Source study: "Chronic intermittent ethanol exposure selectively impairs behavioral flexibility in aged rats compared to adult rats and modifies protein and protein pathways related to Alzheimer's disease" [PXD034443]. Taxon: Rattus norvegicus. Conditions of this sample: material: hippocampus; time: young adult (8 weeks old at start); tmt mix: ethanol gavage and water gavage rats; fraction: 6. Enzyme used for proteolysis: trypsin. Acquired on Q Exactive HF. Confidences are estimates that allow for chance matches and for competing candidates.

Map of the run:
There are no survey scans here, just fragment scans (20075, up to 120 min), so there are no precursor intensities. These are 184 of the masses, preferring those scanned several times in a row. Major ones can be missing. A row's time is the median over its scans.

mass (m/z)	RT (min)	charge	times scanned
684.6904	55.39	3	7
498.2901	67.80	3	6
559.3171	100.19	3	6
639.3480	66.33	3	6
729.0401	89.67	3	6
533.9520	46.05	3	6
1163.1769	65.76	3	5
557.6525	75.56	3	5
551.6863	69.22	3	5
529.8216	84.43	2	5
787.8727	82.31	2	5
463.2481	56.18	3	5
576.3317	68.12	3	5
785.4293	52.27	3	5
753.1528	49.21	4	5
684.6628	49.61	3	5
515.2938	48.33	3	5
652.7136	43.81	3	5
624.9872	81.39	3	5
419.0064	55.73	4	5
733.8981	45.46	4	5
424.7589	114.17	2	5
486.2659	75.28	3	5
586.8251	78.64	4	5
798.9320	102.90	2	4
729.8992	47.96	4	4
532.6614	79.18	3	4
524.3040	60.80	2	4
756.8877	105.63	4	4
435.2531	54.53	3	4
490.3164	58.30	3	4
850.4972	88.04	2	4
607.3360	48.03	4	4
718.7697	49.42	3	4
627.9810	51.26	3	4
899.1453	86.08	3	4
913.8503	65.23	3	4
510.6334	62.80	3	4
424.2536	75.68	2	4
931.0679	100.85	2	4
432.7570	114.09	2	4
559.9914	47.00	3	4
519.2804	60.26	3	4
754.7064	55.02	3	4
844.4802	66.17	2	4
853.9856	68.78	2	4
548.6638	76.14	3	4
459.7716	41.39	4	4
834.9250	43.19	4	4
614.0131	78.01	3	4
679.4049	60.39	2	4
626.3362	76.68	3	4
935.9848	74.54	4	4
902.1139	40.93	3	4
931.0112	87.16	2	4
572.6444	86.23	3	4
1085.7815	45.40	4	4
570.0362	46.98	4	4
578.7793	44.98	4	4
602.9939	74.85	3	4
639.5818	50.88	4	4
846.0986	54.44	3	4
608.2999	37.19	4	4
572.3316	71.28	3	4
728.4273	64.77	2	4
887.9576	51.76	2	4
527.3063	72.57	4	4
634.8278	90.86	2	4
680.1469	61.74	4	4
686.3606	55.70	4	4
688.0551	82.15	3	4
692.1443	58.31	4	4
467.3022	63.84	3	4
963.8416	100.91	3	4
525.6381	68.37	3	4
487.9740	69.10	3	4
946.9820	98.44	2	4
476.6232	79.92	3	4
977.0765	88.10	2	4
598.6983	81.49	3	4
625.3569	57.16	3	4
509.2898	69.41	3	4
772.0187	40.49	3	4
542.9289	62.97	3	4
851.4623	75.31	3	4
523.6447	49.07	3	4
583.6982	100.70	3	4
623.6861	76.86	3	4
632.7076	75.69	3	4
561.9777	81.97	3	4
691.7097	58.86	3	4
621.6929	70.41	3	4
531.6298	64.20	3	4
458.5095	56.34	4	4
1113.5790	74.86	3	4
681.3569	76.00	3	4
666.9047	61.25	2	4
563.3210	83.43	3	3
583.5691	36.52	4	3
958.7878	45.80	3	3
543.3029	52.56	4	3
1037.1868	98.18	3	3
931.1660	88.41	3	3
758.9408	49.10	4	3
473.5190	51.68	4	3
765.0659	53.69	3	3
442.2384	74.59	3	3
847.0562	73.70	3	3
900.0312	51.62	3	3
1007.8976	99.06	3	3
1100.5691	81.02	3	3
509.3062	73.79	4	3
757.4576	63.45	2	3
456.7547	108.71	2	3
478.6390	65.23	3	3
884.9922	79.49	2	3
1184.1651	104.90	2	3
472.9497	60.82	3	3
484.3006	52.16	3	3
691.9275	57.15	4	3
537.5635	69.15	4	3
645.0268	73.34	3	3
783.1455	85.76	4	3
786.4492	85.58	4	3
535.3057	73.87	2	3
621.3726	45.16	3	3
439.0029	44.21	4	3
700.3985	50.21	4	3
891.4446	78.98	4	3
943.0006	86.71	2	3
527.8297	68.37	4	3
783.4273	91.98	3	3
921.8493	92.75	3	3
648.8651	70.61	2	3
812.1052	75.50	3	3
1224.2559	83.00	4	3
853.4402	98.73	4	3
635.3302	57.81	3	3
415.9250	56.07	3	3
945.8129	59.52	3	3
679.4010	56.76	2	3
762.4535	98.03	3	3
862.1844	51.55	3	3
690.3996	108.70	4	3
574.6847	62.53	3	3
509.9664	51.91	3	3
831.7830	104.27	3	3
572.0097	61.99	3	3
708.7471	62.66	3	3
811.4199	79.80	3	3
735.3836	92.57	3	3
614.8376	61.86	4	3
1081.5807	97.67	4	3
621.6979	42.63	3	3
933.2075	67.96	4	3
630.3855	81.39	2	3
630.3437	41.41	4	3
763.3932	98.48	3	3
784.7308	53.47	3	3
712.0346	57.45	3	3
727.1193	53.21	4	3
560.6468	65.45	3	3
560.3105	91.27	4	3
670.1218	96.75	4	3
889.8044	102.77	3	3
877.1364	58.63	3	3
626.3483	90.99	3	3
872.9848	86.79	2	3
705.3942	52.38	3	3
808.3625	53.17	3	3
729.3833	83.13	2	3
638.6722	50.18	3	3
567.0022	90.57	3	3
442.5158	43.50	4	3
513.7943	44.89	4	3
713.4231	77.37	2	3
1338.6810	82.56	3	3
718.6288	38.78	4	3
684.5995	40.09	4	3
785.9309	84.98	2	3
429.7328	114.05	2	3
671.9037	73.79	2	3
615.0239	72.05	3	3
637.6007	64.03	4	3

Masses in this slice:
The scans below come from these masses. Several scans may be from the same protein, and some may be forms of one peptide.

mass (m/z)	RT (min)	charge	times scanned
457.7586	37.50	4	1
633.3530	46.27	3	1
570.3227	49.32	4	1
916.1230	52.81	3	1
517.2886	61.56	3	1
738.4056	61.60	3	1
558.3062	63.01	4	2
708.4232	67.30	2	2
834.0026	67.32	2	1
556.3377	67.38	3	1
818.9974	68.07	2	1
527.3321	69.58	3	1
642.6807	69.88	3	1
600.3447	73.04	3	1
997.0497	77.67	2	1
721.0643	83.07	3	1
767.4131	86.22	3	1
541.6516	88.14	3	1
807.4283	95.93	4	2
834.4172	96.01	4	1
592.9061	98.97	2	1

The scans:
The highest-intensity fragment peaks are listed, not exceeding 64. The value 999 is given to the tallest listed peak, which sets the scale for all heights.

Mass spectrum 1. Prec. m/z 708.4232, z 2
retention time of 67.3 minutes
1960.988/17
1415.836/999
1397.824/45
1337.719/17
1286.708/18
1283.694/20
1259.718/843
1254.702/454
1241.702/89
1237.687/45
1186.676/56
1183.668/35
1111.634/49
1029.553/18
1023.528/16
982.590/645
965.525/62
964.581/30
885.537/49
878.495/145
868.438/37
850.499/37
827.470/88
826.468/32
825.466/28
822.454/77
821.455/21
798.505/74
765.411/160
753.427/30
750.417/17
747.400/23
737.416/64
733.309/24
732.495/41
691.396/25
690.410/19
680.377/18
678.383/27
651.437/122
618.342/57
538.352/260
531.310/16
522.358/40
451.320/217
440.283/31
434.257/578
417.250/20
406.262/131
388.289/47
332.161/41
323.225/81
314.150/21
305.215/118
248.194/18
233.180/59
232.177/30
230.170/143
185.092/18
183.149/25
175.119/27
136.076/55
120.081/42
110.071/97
Suggested sequence: [+304.2071]-EPSFISK[+304.2071]
How sure: very strong
Could also be: none
Source protein: Nuclear protein MDM1 (Mdm1, Q5PQN4)
What each peak is: y1 (451.320) | y2 (538.352) | y3 (651.437) | y4 (798.505) | y5 (885.537) | y6 (982.590) | b1 (434.257) | b2 (531.310) | b3 (618.342) | b4 (765.411) | b5 (878.495) | b6 (965.525) | y6-H2O (964.581) | b4-H2O (747.400) | a1 (406.262) | a4 (737.416) | a5 (850.499) | prec (1415.836) | PSF-H2O internal (314.150) | PSF internal (332.161) | imm F (120.081) | cleaved tag (305.215)

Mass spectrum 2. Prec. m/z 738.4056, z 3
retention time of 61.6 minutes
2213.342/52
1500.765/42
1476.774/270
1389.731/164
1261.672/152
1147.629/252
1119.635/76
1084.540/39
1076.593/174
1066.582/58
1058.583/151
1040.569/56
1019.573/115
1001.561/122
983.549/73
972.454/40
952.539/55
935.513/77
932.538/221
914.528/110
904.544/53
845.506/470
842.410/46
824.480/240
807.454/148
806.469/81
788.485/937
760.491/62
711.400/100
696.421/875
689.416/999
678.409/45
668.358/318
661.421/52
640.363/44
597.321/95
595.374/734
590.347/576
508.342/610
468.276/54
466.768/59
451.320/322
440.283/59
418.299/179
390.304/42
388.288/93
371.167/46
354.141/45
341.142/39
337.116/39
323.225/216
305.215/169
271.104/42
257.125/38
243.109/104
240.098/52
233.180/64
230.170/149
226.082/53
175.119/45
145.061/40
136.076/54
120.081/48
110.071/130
Suggested sequence: [+304.2071]-IGDVVGSSGANQQTSGK[+304.2071]
How sure: very strong
Could also be: none
Source protein: Phospholipase A-2-activating protein (Plaa, P54319)
What each peak is: y1 (451.320) | y2 (508.342) | y3 (595.374) | y4 (696.421) | y5 (824.480) | y6 (952.539) | y7 (1066.582) | b1 (418.299) | b3 (590.347) | b4 (689.416) | b5 (788.485) | b6 (845.506) | b7 (932.538) | b8 (1019.573) | b9 (1076.593) | b10 (1147.629) | b11 (1261.672) | b12 (1389.731) | y4-H2O (678.409) | y5-H2O (806.469) | y5-NH3 (807.454) | y6-NH3 (935.513) | b7-H2O (914.528) | b8-H2O (1001.561) | b9-H2O (1058.583) | b13-NH3 (1500.765) | a1 (390.304) | a4 (661.421) | a5 (760.491) | a7 (904.544) | a10 (1119.635) | GS internal (145.061) | NQ internal (243.109) | QQ internal (257.125) | NQQ internal (371.167) | cleaved tag (305.215)

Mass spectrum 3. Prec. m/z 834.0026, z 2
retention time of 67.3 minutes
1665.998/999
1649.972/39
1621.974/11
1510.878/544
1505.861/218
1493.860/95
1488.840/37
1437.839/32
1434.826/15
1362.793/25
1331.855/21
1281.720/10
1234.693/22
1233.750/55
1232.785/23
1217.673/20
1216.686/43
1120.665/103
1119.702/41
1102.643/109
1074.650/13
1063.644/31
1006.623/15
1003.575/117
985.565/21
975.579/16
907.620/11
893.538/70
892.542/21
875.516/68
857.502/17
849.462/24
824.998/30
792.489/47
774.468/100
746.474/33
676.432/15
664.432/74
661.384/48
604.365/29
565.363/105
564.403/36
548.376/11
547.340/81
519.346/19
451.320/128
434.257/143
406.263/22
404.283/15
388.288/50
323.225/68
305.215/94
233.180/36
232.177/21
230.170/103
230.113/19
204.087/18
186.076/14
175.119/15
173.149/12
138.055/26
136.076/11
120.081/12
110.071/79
Suggested sequence: [+304.2071]-EIGGLTQVNK[+304.2071]
How sure: very strong
Could also be: none
Source protein: AT-rich interaction domain 1A (Arid1a, D4A3E3)
What each peak is: y1 (451.320) | y2 (565.363) | y3 (664.432) | y4 (792.489) | y5 (893.538) | y6 (1006.623) | y7 (1063.644) | y8 (1120.665) | y9 (1233.750) | b1 (434.257) | b2 (547.340) | b3 (604.365) | b4 (661.384) | b5 (774.468) | b6 (875.516) | b7 (1003.575) | b8 (1102.643) | b9 (1216.686) | b6-H2O (857.502) | b7-H2O (985.565) | a1 (406.263) | a2 (519.346) | a5 (746.474) | a7 (975.579) | a8 (1074.650) | prec-H2O++ (824.998) | cleaved tag (305.215)

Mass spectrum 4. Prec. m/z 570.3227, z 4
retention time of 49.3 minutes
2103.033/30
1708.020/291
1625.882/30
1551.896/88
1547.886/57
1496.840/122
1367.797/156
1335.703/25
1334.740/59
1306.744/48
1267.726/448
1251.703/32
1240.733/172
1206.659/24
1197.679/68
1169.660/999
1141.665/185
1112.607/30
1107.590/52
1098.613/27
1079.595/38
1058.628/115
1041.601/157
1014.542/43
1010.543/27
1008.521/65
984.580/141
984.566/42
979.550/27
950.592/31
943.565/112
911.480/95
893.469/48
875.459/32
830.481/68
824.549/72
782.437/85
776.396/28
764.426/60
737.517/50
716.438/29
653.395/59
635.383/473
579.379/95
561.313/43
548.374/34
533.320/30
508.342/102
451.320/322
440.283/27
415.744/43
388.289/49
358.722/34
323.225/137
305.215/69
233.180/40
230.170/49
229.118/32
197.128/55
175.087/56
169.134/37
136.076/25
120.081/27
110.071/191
Suggested sequence: [+304.2071]-K[+304.2071]SC[+57.0215]GQVVEEW[+15.9949]K[+304.2071]
How sure: strong
Could also be: none
Source protein: Sodium/potassium-transporting ATPase subunit beta-2 (Atp1b2, P13638)
What each peak is: y1 (451.320) | y2 (653.395) | y3 (782.437) | y4 (911.480) | y5 (1010.543) | b1 (737.517) | b2 (824.549) | b3 (984.580) | b4 (1041.601) | b5 (1169.660) | b7 (1367.797) | b8 (1496.840) | b9 (1625.882) | y2-H2O (635.383) | y3-H2O (764.426) | y4-H2O (893.469) | b6-NH3 (1251.703) | a5 (1141.665) | cleaved tag (305.215)

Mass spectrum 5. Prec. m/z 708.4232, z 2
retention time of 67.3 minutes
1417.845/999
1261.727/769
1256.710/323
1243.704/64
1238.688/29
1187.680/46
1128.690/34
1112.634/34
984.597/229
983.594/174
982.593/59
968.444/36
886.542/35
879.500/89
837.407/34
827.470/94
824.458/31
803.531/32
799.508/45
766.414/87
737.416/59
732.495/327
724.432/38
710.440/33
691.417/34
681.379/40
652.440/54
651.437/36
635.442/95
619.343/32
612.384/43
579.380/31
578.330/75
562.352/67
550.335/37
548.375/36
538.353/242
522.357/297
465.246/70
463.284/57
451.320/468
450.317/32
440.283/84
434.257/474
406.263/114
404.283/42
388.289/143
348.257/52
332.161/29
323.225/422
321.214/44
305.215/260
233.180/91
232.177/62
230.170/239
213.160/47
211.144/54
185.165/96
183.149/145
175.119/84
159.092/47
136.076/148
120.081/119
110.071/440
Same precursor as scan 1 and at about the same time. The peaks in common include that scan's b1, y1, y2, y3 and y6.
Suggested sequence: [+304.2071]-EPSFISK[+304.2071]
How sure: strong
Could also be: none
Source protein: Nuclear protein MDM1 (Mdm1, Q5PQN4)
What each peak is: y1 (451.320) | y2 (538.353) | y3 (651.437) | y6 (982.593) | b1 (434.257) | a1 (406.263) | imm F (120.081) | cleaved tag (305.215)

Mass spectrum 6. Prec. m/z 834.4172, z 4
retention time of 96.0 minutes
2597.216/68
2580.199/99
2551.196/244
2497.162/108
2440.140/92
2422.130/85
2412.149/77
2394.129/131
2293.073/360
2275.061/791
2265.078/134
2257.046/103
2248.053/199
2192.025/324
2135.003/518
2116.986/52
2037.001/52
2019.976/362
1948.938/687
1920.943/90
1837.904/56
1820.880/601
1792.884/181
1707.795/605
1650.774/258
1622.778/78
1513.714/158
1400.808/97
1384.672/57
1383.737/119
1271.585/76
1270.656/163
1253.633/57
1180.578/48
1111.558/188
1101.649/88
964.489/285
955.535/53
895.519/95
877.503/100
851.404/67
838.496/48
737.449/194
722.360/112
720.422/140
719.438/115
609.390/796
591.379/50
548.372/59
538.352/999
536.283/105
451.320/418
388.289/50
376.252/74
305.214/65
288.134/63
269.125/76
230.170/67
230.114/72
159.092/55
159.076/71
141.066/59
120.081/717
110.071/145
Suggested sequence: [+304.2071]-AC[+57.0215]WELFC[+57.0215]LEHGIQADGTFGTQASK[+304.2071]
How sure: very strong
Could also be: none
Source protein: Tubulin alpha-8 chain (Tuba8, Q6AY56)
What each peak is: y1 (451.320) | y2 (538.352) | y3 (609.390) | y4 (737.449) | y5 (838.496) | y6 (895.519) | b1 (376.252) | b2 (536.283) | b3 (722.360) | b4 (851.404) | b5 (964.489) | b6 (1111.558) | b7 (1271.585) | b8 (1384.672) | b9 (1513.714) | b10 (1650.774) | b11 (1707.795) | b12 (1820.880) | b13 (1948.938) | b14 (2019.976) | b15 (2135.003) | b16 (2192.025) | b17 (2293.073) | b18 (2440.140) | b19 (2497.162) | y3-H2O (591.379) | y4-H2O (719.438) | y4-NH3 (720.422) | y6-H2O (877.503) | b15-H2O (2116.986) | b17-H2O (2275.061) | b18-H2O (2422.130) | b20-H2O (2580.199) | a10 (1622.778) | a12 (1792.884) | a13 (1920.943) | a17 (2265.078) | a18 (2412.149) | GT-H2O internal (141.066) | GT internal (159.076) | TQ internal (230.114) | imm H (110.071) | imm F (120.081) | imm W (159.092) | cleaved tag (305.214)

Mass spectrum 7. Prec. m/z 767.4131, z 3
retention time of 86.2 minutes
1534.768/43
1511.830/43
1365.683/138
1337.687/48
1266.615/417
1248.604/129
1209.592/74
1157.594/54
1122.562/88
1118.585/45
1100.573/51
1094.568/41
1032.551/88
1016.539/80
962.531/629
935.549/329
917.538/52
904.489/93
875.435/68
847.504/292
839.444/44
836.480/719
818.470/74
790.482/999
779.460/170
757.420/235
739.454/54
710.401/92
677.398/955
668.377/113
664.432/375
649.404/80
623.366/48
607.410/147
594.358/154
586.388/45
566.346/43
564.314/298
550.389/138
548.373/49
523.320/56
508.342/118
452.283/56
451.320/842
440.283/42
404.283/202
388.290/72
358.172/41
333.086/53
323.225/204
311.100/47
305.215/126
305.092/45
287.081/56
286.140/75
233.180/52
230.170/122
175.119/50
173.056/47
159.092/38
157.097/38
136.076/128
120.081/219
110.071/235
Suggested sequence: [+304.2071]-VC[+57.0215]ILGDC[+57.0215]SGVVGDGGVK[+304.2071]
How sure: very strong
Could also be: none
Source protein: Zinc phosphodiesterase ELAC protein 1 (Elac1, D3ZB91)
What each peak is: y1 (451.320) | y2 (550.389) | y3 (607.410) | y4 (664.432) | y5 (779.460) | y6 (836.480) | y7 (935.549) | b1 (404.283) | b2 (564.314) | b3 (677.398) | b4 (790.482) | b5 (847.504) | b6 (962.531) | b7 (1122.562) | b8 (1209.592) | b9 (1266.615) | b10 (1365.683) | y6-H2O (818.470) | y7-H2O (917.538) | b9-H2O (1248.604) | a3 (649.404) | a7 (1094.568) | a10 (1337.687) | GV internal (157.097) | GD internal (173.056) | LGD internal (286.140) | C[+57.0215]SG-H2O internal (287.081) | C[+57.0215]SG internal (305.092) | GDC[+57.0215] internal (333.086) | cleaved tag (305.215)

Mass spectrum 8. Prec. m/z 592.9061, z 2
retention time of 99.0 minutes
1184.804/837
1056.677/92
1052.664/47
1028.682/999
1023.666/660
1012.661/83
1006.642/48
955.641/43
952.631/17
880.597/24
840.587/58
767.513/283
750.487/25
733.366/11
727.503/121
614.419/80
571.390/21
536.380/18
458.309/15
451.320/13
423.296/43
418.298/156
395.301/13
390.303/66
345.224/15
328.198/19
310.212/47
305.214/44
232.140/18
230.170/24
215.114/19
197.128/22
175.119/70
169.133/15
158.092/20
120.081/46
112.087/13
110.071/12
Suggested sequence: [+304.2071]-LPVLLLGR
How sure: very strong
Could also be: none
Source protein: Serine protease HTRA1 (Htra1, Q9QZK5) (or a close relative)
What each peak is: y1 (175.119) | y2 (232.140) | y3 (345.224) | y4 (458.309) | y5 (571.390) | y7 (767.513) | b1 (418.298) | b3 (614.419) | b4 (727.503) | b5 (840.587) | y1-NH3 (158.092) | y2-NH3 (215.114) | y3-NH3 (328.198) | y7-NH3 (750.487) | a1 (390.303) | prec (1184.804) | PVL internal (310.212) | PVLL internal (423.296) | PVLLL internal (536.380) | imm R-NH3 (112.087) | cleaved tag (305.214)

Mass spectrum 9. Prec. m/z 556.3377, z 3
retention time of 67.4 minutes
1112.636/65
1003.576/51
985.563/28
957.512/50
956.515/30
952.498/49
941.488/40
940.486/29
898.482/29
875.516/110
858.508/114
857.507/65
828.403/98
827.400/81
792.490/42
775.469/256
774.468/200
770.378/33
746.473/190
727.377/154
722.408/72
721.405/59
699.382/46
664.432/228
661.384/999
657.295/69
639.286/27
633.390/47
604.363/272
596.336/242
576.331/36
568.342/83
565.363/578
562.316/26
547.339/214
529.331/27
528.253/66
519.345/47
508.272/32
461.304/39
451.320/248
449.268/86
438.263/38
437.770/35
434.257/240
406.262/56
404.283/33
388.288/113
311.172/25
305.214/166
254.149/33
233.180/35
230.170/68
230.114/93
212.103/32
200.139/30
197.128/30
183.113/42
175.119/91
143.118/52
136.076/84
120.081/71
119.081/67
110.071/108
The same neutral mass as scan 3, in a different charge state and at about the same time. Shared peaks include scan 3's b4, b5, b6, b7, y1, y2, y3 and y4.
Suggested sequence: [+304.2071]-EIGGLTQVNK[+304.2071]
How sure: very strong
Could also be: none
Source protein: AT-rich interaction domain 1A (Arid1a, D4A3E3)
What each peak is: y1 (451.320) | y2 (565.363) | y3 (664.432) | y4 (792.490) | b1 (434.257) | b2 (547.339) | b3 (604.363) | b4 (661.384) | b5 (774.468) | b6 (875.516) | b7 (1003.576) | y4-NH3 (775.469) | y5-H2O++ (438.263) | b2-H2O (529.331) | b6-H2O (857.507) | b7-H2O (985.563) | a1 (406.262) | a2 (519.345) | a4 (633.390) | a5 (746.473) | TQ-H2O internal (212.103) | TQ internal (230.114) | cleaved tag (305.214)

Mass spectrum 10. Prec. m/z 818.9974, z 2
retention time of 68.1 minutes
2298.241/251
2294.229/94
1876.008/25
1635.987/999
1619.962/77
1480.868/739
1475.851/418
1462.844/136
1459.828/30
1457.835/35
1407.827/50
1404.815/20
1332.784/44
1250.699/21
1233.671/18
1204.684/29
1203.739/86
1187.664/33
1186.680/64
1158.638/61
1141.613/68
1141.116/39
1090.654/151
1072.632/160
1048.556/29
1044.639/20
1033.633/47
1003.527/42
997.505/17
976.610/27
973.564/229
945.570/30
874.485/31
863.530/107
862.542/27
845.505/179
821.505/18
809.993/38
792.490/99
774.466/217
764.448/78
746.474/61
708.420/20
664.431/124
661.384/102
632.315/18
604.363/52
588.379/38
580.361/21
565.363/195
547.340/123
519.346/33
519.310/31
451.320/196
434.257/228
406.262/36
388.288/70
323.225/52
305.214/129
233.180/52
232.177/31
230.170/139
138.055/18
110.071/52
Suggested sequence: [+304.2071]-EIGGLAQVNK[+304.2071]
How sure: very strong
Could also be: none
Source protein: a variant or close relative of AT-rich interaction domain 1A (Arid1a, D4A3E3)
What each peak is: y1 (451.320) | y2 (565.363) | y3 (664.431) | y4 (792.490) | y5 (863.530) | y6 (976.610) | y7 (1033.633) | y8 (1090.654) | y9 (1203.739) | b1 (434.257) | b2 (547.340) | b3 (604.363) | b4 (661.384) | b5 (774.466) | b6 (845.505) | b7 (973.564) | b8 (1072.632) | b9 (1186.680) | a1 (406.262) | a2 (519.346) | a5 (746.474) | a7 (945.570) | a8 (1044.639) | prec-H2O++ (809.993) | cleaved tag (305.214)

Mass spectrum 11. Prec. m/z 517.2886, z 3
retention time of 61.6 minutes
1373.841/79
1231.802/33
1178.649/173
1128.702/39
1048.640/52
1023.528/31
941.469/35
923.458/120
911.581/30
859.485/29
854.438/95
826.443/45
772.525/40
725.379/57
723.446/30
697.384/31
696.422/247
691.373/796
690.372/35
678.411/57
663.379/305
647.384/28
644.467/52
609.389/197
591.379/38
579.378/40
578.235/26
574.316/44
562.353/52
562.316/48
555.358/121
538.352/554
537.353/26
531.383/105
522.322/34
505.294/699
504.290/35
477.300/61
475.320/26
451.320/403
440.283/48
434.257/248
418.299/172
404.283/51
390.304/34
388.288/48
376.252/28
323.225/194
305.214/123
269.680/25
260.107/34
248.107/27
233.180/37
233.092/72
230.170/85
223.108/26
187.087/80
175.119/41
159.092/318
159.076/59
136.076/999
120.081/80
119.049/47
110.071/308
Suggested sequence: [+304.2071]-EAWYSASK[+304.2071]
How sure: very strong
Could also be: none
Source protein: WD repeat and FYVE domain-containing protein 3 (Wdfy3, A0A8I6A7K7)
What each peak is: y1 (451.320) | y2 (538.352) | y2++ (269.680) | y3 (609.389) | y4 (696.422) | y5 (859.485) | b1 (434.257) | b2 (505.294) | b3 (691.373) | b4 (854.438) | b5 (941.469) | y3-H2O (591.379) | y4-H2O (678.411) | b5-H2O (923.458) | a2 (477.300) | a3 (663.379) | a4 (826.443) | SA internal (159.076) | imm Y (136.076) | imm W (159.092) | cleaved tag (305.214)

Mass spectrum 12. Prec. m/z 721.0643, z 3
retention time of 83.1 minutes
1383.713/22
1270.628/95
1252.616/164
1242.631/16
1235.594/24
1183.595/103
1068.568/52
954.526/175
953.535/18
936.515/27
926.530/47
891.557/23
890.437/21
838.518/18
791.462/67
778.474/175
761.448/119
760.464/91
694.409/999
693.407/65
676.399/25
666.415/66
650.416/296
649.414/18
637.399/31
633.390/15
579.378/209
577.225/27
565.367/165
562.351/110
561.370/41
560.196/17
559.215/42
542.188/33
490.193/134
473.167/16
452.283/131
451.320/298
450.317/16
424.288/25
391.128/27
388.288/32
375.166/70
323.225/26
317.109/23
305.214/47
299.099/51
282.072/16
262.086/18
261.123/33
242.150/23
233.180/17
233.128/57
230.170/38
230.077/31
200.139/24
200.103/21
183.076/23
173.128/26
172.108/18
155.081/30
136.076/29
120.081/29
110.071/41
Suggested sequence: [+304.2071]-FLEPYNDSIQAQK[+304.2071]
How sure: very strong
Could also be: none
Source protein: Sodium/potassium-transporting ATPase subunit beta-2 (Atp1b2, P13638)
What each peak is: y1 (451.320) | y2 (579.378) | y3 (650.416) | y4 (778.474) | y5 (891.557) | b1 (452.283) | b2 (565.367) | b3 (694.409) | b4 (791.462) | b5 (954.526) | b6 (1068.568) | b7 (1183.595) | b8 (1270.628) | b9 (1383.713) | y2-H2O (561.370) | y2-NH3 (562.351) | y3-NH3 (633.390) | y4-H2O (760.464) | y4-NH3 (761.448) | b3-H2O (676.399) | b5-H2O (936.515) | b8-H2O (1252.616) | a1 (424.288) | a3 (666.415) | a5 (926.530) | a8 (1242.631) | QA-CO internal (172.108) | QA internal (200.103) | ND internal (230.077) | PY-CO internal (233.128) | IQ internal (242.150) | PY internal (261.123) | NDS-H2O internal (299.099) | NDS internal (317.109) | PYN internal (375.166) | PYND internal (490.193) | PYNDS internal (577.225) | imm F (120.081) | imm Y (136.076) | cleaved tag (305.214)

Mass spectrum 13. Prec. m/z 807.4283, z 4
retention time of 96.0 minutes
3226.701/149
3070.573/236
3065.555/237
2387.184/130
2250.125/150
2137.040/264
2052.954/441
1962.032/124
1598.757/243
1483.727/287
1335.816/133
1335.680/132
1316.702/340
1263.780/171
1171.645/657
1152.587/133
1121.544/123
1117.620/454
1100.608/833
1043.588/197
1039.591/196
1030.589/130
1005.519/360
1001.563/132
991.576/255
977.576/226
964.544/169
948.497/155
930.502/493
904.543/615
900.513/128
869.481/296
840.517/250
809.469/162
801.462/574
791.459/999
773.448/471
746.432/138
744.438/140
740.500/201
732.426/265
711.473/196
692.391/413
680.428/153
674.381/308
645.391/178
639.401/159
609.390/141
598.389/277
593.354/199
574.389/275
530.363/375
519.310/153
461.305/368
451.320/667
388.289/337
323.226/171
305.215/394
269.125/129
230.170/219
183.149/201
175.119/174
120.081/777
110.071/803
Suggested sequence: unknown
A peptide near this m/z would explain some peaks: [+304.2071]-AGSATVLSGSIAGLEGGSQLALR, charge 3, m/z 807.12; its peaks: y1 (175.119) | b5 (692.391) | y7 (744.438) | b6 (791.459) | y8 (801.462) | b7 (904.543) | y9 (930.502) | b8 (991.576) | y10 (1043.588) | y11 (1100.608) | y12 (1171.645)

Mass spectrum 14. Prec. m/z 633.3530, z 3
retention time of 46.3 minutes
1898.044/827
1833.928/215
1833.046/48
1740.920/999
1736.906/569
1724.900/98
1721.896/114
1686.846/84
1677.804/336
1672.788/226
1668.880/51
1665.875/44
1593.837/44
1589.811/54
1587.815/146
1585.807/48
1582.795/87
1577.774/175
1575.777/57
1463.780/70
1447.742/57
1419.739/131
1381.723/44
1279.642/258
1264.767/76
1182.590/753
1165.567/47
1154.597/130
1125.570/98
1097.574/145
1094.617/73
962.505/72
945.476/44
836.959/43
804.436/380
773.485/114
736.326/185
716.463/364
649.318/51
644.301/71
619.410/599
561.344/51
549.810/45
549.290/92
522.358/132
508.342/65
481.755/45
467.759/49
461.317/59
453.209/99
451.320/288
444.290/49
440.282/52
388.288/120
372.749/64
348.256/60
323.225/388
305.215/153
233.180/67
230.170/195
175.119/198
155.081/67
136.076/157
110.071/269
Suggested sequence: [+304.2071]-RPMDGTYGPPAK[+304.2071]
How sure: very strong
Could also be: none
Source protein: AT-rich interaction domain 1A (Arid1a, D4A3E3)
What each peak is: y1 (451.320) | y2 (522.358) | y3 (619.410) | y4 (716.463) | y5 (773.485) | y8 (1094.617) | b1 (461.317) | b4 (804.436) | b6 (962.505) | b6++ (481.755) | b7 (1125.570) | b8 (1182.590) | b9 (1279.642) | b11 (1447.742) | y11-H2O (1419.739) | b6-NH3 (945.476) | b8-NH3 (1165.567) | a7 (1097.574) | a8 (1154.597) | prec (1898.044) | imm Y (136.076) | cleaved tag (305.215)

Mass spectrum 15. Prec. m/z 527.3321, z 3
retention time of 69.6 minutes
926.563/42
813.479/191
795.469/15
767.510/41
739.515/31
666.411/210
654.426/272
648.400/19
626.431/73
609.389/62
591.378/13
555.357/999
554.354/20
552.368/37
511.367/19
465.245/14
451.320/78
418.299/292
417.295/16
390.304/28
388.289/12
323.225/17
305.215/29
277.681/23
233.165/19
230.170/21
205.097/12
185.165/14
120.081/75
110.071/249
Suggested sequence: [+304.2071]-LHVIFGGTK[+304.2071]
How sure: very strong
Could also be: none
Source protein: Endoplasmic reticulum transmembrane helix translocase (Atp13a1, A6KAB6)
What each peak is: y1 (451.320) | y2 (552.368) | y3 (609.389) | y4 (666.411) | y5 (813.479) | y6 (926.563) | b1 (418.299) | b2 (555.357) | b3 (654.426) | b4 (767.510) | y3-H2O (591.378) | y4-H2O (648.400) | y5-H2O (795.469) | a1 (390.304) | a3 (626.431) | a4 (739.515) | FG internal (205.097) | imm H (110.071) | imm F (120.081) | cleaved tag (305.215)

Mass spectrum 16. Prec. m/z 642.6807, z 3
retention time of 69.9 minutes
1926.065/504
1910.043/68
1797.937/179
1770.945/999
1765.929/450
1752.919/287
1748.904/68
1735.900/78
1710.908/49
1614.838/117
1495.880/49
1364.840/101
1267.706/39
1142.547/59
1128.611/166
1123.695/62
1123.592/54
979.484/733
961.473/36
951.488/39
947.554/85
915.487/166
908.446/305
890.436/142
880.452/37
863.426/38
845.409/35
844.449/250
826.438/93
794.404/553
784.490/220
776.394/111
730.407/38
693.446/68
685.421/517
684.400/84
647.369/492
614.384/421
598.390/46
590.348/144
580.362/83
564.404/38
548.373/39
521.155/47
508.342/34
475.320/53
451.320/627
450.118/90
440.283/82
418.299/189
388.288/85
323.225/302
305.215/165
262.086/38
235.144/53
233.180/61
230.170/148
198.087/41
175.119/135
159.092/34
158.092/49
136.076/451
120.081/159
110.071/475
Suggested sequence: [+304.2071]-IGDGM[+15.9949]NAYVAYK[+304.2071]
How sure: very strong
Could also be: none
Source protein: Sorting nexin-1 (Snx1, Q99N27)
What each peak is: y1 (451.320) | y2 (614.384) | y3 (685.421) | y4 (784.490) | y5 (947.554) | b1 (418.299) | b2 (475.320) | b3 (590.348) | b4 (647.369) | b5 (794.404) | b6 (908.446) | b7 (979.484) | b8 (1142.547) | b5-CH4SO (730.407) | b5-H2O (776.394) | b6-CH4SO (844.449) | b6-H2O (890.436) | b7-CH4SO (915.487) | b7-H2O (961.473) | a6 (880.452) | a7 (951.488) | M[+15.9949]N internal (262.086) | imm Y (136.076) | cleaved tag (305.215)

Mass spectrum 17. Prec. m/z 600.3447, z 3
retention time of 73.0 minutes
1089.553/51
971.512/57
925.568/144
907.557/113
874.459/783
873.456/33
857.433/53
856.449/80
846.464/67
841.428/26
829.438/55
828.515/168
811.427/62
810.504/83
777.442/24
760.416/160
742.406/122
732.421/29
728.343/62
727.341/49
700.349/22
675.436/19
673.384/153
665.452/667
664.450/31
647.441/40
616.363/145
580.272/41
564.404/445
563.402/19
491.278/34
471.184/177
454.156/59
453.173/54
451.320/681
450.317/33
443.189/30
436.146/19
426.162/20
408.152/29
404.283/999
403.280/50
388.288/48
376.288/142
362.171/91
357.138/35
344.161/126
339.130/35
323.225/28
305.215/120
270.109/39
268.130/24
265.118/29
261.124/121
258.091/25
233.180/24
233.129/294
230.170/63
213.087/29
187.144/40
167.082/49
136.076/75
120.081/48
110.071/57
Suggested sequence: [+304.2071]-VPN[+0.9840]GSNPYTLK[+304.2071]
How sure: very strong
Could also be: none
Source protein: Heterogeneous nuclear ribonucleoprotein L-like (Hnrnpll, A0ABK0M262)
What each peak is: y1 (451.320) | y2 (564.404) | y3 (665.452) | y4 (828.515) | y5 (925.568) | b1 (404.283) | b3 (616.363) | b4 (673.384) | b5 (760.416) | b6 (874.459) | b7 (971.512) | y3-H2O (647.441) | y4-H2O (810.504) | y5-H2O (907.557) | b5-H2O (742.406) | b6-H2O (856.449) | b6-NH3 (857.433) | a1 (376.288) | a5 (732.421) | a6 (846.464) | PN[+0.9840] internal (213.087) | PY-CO internal (233.129) | PY internal (261.124) | YT internal (265.118) | PN[+0.9840]G internal (270.109) | PYT-H2O internal (344.161) | PN[+0.9840]GS internal (357.138) | PYT internal (362.171) | PN[+0.9840]GSN internal (471.184) | imm Y (136.076) | cleaved tag (305.215)

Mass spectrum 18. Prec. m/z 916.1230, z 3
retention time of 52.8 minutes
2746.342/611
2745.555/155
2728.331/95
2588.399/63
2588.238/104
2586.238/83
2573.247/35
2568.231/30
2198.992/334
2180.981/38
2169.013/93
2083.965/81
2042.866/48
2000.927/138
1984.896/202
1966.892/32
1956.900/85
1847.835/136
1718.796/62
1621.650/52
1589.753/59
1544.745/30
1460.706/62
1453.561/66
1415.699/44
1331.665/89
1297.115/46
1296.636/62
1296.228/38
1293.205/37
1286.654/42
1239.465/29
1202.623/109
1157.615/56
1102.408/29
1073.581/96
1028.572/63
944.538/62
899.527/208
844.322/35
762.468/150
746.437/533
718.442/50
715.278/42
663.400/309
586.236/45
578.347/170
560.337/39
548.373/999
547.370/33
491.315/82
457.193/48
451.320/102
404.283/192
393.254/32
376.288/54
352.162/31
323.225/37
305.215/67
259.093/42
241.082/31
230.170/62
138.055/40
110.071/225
Suggested sequence: [+304.2071]-VSSPAPTEEEEEEEHVDPK[+304.2071]
How sure: very strong
Could also be: none
Source protein: AT-rich interaction domain 1A (Arid1a, D4A3E3)
What each peak is: y1 (451.320) | y2 (548.373) | y3 (663.400) | y4 (762.468) | y5 (899.527) | y6 (1028.572) | y7 (1157.615) | y8 (1286.654) | y9 (1415.699) | y10 (1544.745) | y14 (2000.927) | y16 (2169.013) | b1 (404.283) | b2 (491.315) | b3 (578.347) | b5 (746.437) | b7 (944.538) | b8 (1073.581) | b9 (1202.623) | b10 (1331.665) | b11 (1460.706) | b12 (1589.753) | b13 (1718.796) | b14 (1847.835) | b15 (1984.896) | b16 (2083.965) | b17 (2198.992) | b3-H2O (560.337) | b15-H2O (1966.892) | b17-H2O (2180.981) | a1 (376.288) | a5 (718.442) | a15 (1956.900) | prec (2746.342) | EE-H2O internal (241.082) | EE internal (259.093) | HVD internal (352.162) | PTEE internal (457.193) | PTEEE internal (586.236) | PTEEEE internal (715.278) | imm H (110.071) | cleaved tag (305.215)

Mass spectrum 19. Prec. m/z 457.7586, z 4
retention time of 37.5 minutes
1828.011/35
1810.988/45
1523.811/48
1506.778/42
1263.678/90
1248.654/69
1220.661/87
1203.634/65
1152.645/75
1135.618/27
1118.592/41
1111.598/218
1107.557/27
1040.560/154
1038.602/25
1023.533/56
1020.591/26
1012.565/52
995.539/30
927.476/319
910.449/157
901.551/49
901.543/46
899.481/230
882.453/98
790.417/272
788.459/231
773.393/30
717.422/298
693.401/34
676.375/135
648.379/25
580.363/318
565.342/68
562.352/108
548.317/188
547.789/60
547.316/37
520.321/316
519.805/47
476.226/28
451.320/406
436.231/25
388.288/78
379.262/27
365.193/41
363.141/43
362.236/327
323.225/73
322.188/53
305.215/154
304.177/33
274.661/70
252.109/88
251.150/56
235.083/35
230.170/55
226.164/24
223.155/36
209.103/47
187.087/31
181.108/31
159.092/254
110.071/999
Suggested sequence: [+304.2071]-GWQNHLAHEK[+304.2071]
How sure: very strong
Could also be: none
Source protein: WD repeat and FYVE domain-containing protein 3 (Wdfy3, A0A8I6A7K7)
What each peak is: y1 (451.320) | y1++ (226.164) | y2 (580.363) | y3 (717.422) | y4 (788.459) | y5 (901.543) | y6 (1038.602) | y6++ (519.805) | y7 (1152.645) | b1 (362.236) | b2 (548.317) | b3 (676.375) | b4 (790.417) | b5 (927.476) | b6 (1040.560) | b7 (1111.598) | b8 (1248.654) | y2-H2O (562.352) | y6-H2O (1020.591) | y7-NH3 (1135.618) | y8-NH3 (1263.678) | b4-NH3 (773.393) | b5-NH3 (910.449) | b6-NH3 (1023.533) | b7-NH3++ (547.789) | a2 (520.321) | a3 (648.379) | a5 (899.481) | a6 (1012.565) | a8 (1220.661) | prec (1828.011) | AH-CO internal (181.108) | AH internal (209.103) | HL-CO internal (223.155) | HL internal (251.150) | NH internal (252.109) | HLA internal (322.188) | NHL internal (365.193) | NHLA internal (436.231) | imm H (110.071) | imm W (159.092) | cleaved tag (305.215)

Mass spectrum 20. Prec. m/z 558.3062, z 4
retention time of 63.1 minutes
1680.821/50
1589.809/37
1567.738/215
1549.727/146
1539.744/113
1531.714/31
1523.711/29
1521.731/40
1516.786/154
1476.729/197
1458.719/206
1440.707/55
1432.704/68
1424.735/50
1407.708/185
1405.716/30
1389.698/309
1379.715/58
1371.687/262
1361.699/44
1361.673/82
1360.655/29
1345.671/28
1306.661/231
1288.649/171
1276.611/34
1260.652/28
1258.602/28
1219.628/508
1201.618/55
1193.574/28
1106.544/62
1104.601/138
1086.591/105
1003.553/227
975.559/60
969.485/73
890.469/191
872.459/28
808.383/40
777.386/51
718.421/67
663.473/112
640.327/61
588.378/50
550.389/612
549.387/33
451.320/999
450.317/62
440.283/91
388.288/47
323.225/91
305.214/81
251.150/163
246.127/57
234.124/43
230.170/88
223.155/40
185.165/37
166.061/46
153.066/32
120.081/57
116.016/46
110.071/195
Suggested sequence: [+304.2071]-LHYGDLTDSTC[+57.0215]LVK[+304.2071]
How sure: very strong
Could also be: none
Source protein: GDP-mannose 4,6 dehydratase (Gmds, F7FFK9)
What each peak is: y1 (451.320) | y2 (550.389) | y3 (663.473) | b3 (718.421) | b5 (890.469) | b6 (1003.553) | b7 (1104.601) | b8 (1219.628) | b9 (1306.661) | b10 (1407.708) | b11 (1567.738) | b12 (1680.821) | b5-H2O (872.459) | b7-H2O (1086.591) | b8-H2O (1201.618) | b9-H2O (1288.649) | b10-H2O (1389.698) | b11-H2O (1549.727) | a6 (975.559) | a10 (1379.715) | a11 (1539.744) | imm H (110.071) | cleaved tag (305.214)

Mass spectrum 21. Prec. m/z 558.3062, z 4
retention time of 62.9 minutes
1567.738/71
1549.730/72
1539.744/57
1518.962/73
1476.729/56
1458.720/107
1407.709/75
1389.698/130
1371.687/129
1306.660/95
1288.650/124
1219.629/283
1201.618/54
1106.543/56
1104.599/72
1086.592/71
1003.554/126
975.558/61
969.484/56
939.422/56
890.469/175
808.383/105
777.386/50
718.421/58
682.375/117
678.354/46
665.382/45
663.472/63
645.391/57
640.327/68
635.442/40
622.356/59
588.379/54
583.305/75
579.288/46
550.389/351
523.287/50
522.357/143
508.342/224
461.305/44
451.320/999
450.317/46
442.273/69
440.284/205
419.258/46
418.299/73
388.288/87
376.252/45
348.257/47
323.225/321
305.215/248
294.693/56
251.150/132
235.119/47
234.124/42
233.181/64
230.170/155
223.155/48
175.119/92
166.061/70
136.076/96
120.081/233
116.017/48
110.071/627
Same precursor as scan 20 and at about the same time. The peaks in common include scan 20's b7, b8, b9, b10, b11, y1, y2 and y3.
Suggested sequence: [+304.2071]-LHYGDLTDSTC[+57.0215]LVK[+304.2071]
How sure: very strong
Could also be: none
Source protein: GDP-mannose 4,6 dehydratase (Gmds, F7FFK9)
What each peak is: y1 (451.320) | y2 (550.389) | y3 (663.472) | b1 (418.299) | b3 (718.421) | b5 (890.469) | b6 (1003.554) | b7 (1104.599) | b8 (1219.629) | b9 (1306.660) | b10 (1407.709) | b11 (1567.738) | b7-H2O (1086.592) | b8-H2O (1201.618) | b9-H2O (1288.650) | b10-H2O (1389.698) | b11-H2O (1549.730) | a6 (975.558) | a11 (1539.744) | imm H (110.071) | imm Y (136.076) | cleaved tag (305.215)

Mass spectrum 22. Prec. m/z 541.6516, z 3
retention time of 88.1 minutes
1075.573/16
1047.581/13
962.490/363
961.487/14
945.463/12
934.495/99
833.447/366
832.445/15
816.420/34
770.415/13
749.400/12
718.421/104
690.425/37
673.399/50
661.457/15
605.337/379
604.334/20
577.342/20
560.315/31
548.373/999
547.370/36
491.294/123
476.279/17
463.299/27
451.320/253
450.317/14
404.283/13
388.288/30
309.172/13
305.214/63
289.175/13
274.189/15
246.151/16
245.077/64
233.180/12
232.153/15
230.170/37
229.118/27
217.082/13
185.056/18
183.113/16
Suggested sequence: [+304.2071]-WNLDELPK[+304.2071]
How sure: very strong
Could also be: none
Source protein: Probable ATP-dependent RNA helicase DDX5 (Ddx5, A0A8I6G4Y3)
What each peak is: y1 (451.320) | y2 (548.373) | y3 (661.457) | b1 (491.294) | b2 (605.337) | b3 (718.421) | b4 (833.447) | b5 (962.490) | b6 (1075.573) | b4-NH3 (816.420) | b5-NH3 (945.463) | a1 (463.299) | a2 (577.342) | a3 (690.425) | a5 (934.495) | a6 (1047.581) | DE-CO internal (217.082) | LD internal (229.118) | DE internal (245.077) | cleaved tag (305.214)

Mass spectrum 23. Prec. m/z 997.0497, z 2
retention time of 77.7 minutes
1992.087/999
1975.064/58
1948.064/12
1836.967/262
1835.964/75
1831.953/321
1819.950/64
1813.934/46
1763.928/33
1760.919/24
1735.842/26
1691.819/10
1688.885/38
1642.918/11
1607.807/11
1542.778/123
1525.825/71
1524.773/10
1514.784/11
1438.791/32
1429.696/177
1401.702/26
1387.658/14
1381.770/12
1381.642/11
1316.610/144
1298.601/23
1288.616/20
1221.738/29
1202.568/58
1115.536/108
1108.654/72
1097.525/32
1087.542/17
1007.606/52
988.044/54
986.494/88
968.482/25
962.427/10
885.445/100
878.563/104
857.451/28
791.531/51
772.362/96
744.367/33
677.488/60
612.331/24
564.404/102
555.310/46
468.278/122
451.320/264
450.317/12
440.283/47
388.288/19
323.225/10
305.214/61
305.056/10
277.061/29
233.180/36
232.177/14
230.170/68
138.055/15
Suggested sequence: [+304.2071]-YSGC[+57.0215]LTESNLIK[+304.2071]
How sure: very strong
Could also be: none
Source protein: Protein-glutamine gamma-glutamyltransferase 2 (Tgm2, Q9WVJ6)
What each peak is: y1 (451.320) | y2 (564.404) | y3 (677.488) | y4 (791.531) | y5 (878.563) | y6 (1007.606) | y7 (1108.654) | y8 (1221.738) | y9 (1381.770) | y10 (1438.791) | y11 (1525.825) | b1 (468.278) | b2 (555.310) | b3 (612.331) | b4 (772.362) | b5 (885.445) | b6 (986.494) | b7 (1115.536) | b8 (1202.568) | b9 (1316.610) | b10 (1429.696) | b11 (1542.778) | b6-H2O (968.482) | b7-H2O (1097.525) | b9-H2O (1298.601) | b11-H2O (1524.773) | a1 (440.283) | a4 (744.367) | a5 (857.451) | a7 (1087.542) | a9 (1288.616) | a10 (1401.702) | a11 (1514.784) | prec-H2O++ (988.044) | cleaved tag (305.214)

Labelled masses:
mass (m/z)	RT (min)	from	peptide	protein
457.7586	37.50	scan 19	[+304.2071]-GWQNHLAHEK[+304.2071]	Wdfy3
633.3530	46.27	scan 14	[+304.2071]-RPMDGTYGPPAK[+304.2071]	Arid1a
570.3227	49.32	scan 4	[+304.2071]-K[+304.2071]SC[+57.0215]GQVVEEW[+15.9949]K[+304.2071]	Atp1b2
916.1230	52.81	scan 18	[+304.2071]-VSSPAPTEEEEEEEHVDPK[+304.2071]	Arid1a
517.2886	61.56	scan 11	[+304.2071]-EAWYSASK[+304.2071]	Wdfy3
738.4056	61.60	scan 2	[+304.2071]-IGDVVGSSGANQQTSGK[+304.2071]	Plaa
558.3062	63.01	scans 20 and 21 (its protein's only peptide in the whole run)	[+304.2071]-LHYGDLTDSTC[+57.0215]LVK[+304.2071]	Gmds (rests on one peptide)
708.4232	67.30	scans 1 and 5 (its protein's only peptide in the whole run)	[+304.2071]-EPSFISK[+304.2071]	Mdm1 (rests on one peptide)
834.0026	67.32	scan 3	[+304.2071]-EIGGLTQVNK[+304.2071]	Arid1a
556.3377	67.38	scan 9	[+304.2071]-EIGGLTQVNK[+304.2071]	Arid1a
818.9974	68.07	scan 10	[+304.2071]-EIGGLAQVNK[+304.2071]	a variant or close relative of Arid1a
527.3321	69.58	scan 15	[+304.2071]-LHVIFGGTK[+304.2071]	Atp13a1
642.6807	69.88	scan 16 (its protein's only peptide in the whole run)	[+304.2071]-IGDGM[+15.9949]NAYVAYK[+304.2071]	Snx1 (rests on one peptide)
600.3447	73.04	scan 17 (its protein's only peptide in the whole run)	[+304.2071]-VPN[+0.9840]GSNPYTLK[+304.2071]	Hnrnpll (rests on one peptide)
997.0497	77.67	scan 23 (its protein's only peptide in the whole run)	[+304.2071]-YSGC[+57.0215]LTESNLIK[+304.2071]	Tgm2 (rests on one peptide)
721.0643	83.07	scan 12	[+304.2071]-FLEPYNDSIQAQK[+304.2071]	Atp1b2
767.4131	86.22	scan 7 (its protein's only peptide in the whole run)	[+304.2071]-VC[+57.0215]ILGDC[+57.0215]SGVVGDGGVK[+304.2071]	Elac1 (rests on one peptide)
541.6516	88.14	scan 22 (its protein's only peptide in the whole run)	[+304.2071]-WNLDELPK[+304.2071]	Ddx5 (rests on one peptide)
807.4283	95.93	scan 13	unknown	-
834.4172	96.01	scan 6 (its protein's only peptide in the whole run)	[+304.2071]-AC[+57.0215]WELFC[+57.0215]LEHGIQADGTFGTQASK[+304.2071]	Tuba8 (rests on one peptide)
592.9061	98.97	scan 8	[+304.2071]-LPVLLLGR	Htra1 (or a close relative)

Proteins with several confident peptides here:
- Scans 3, 9, 10, 14 and 18: 4 peptides of AT-rich interaction domain 1A (Arid1a, D4A3E3) or of its close relatives.
- Scans 4 and 12: 2 peptides of Sodium/potassium-transporting ATPase subunit beta-2 (Atp1b2, P13638). These scans cover residues 8-18 and 113-125 of its 290 residues.
- Scans 11 and 19: 2 peptides of WD repeat and FYVE domain-containing protein 3 (Wdfy3, A0A8I6A7K7). These scans cover residues 2247-2256 and 2831-2838 of its 3525 residues.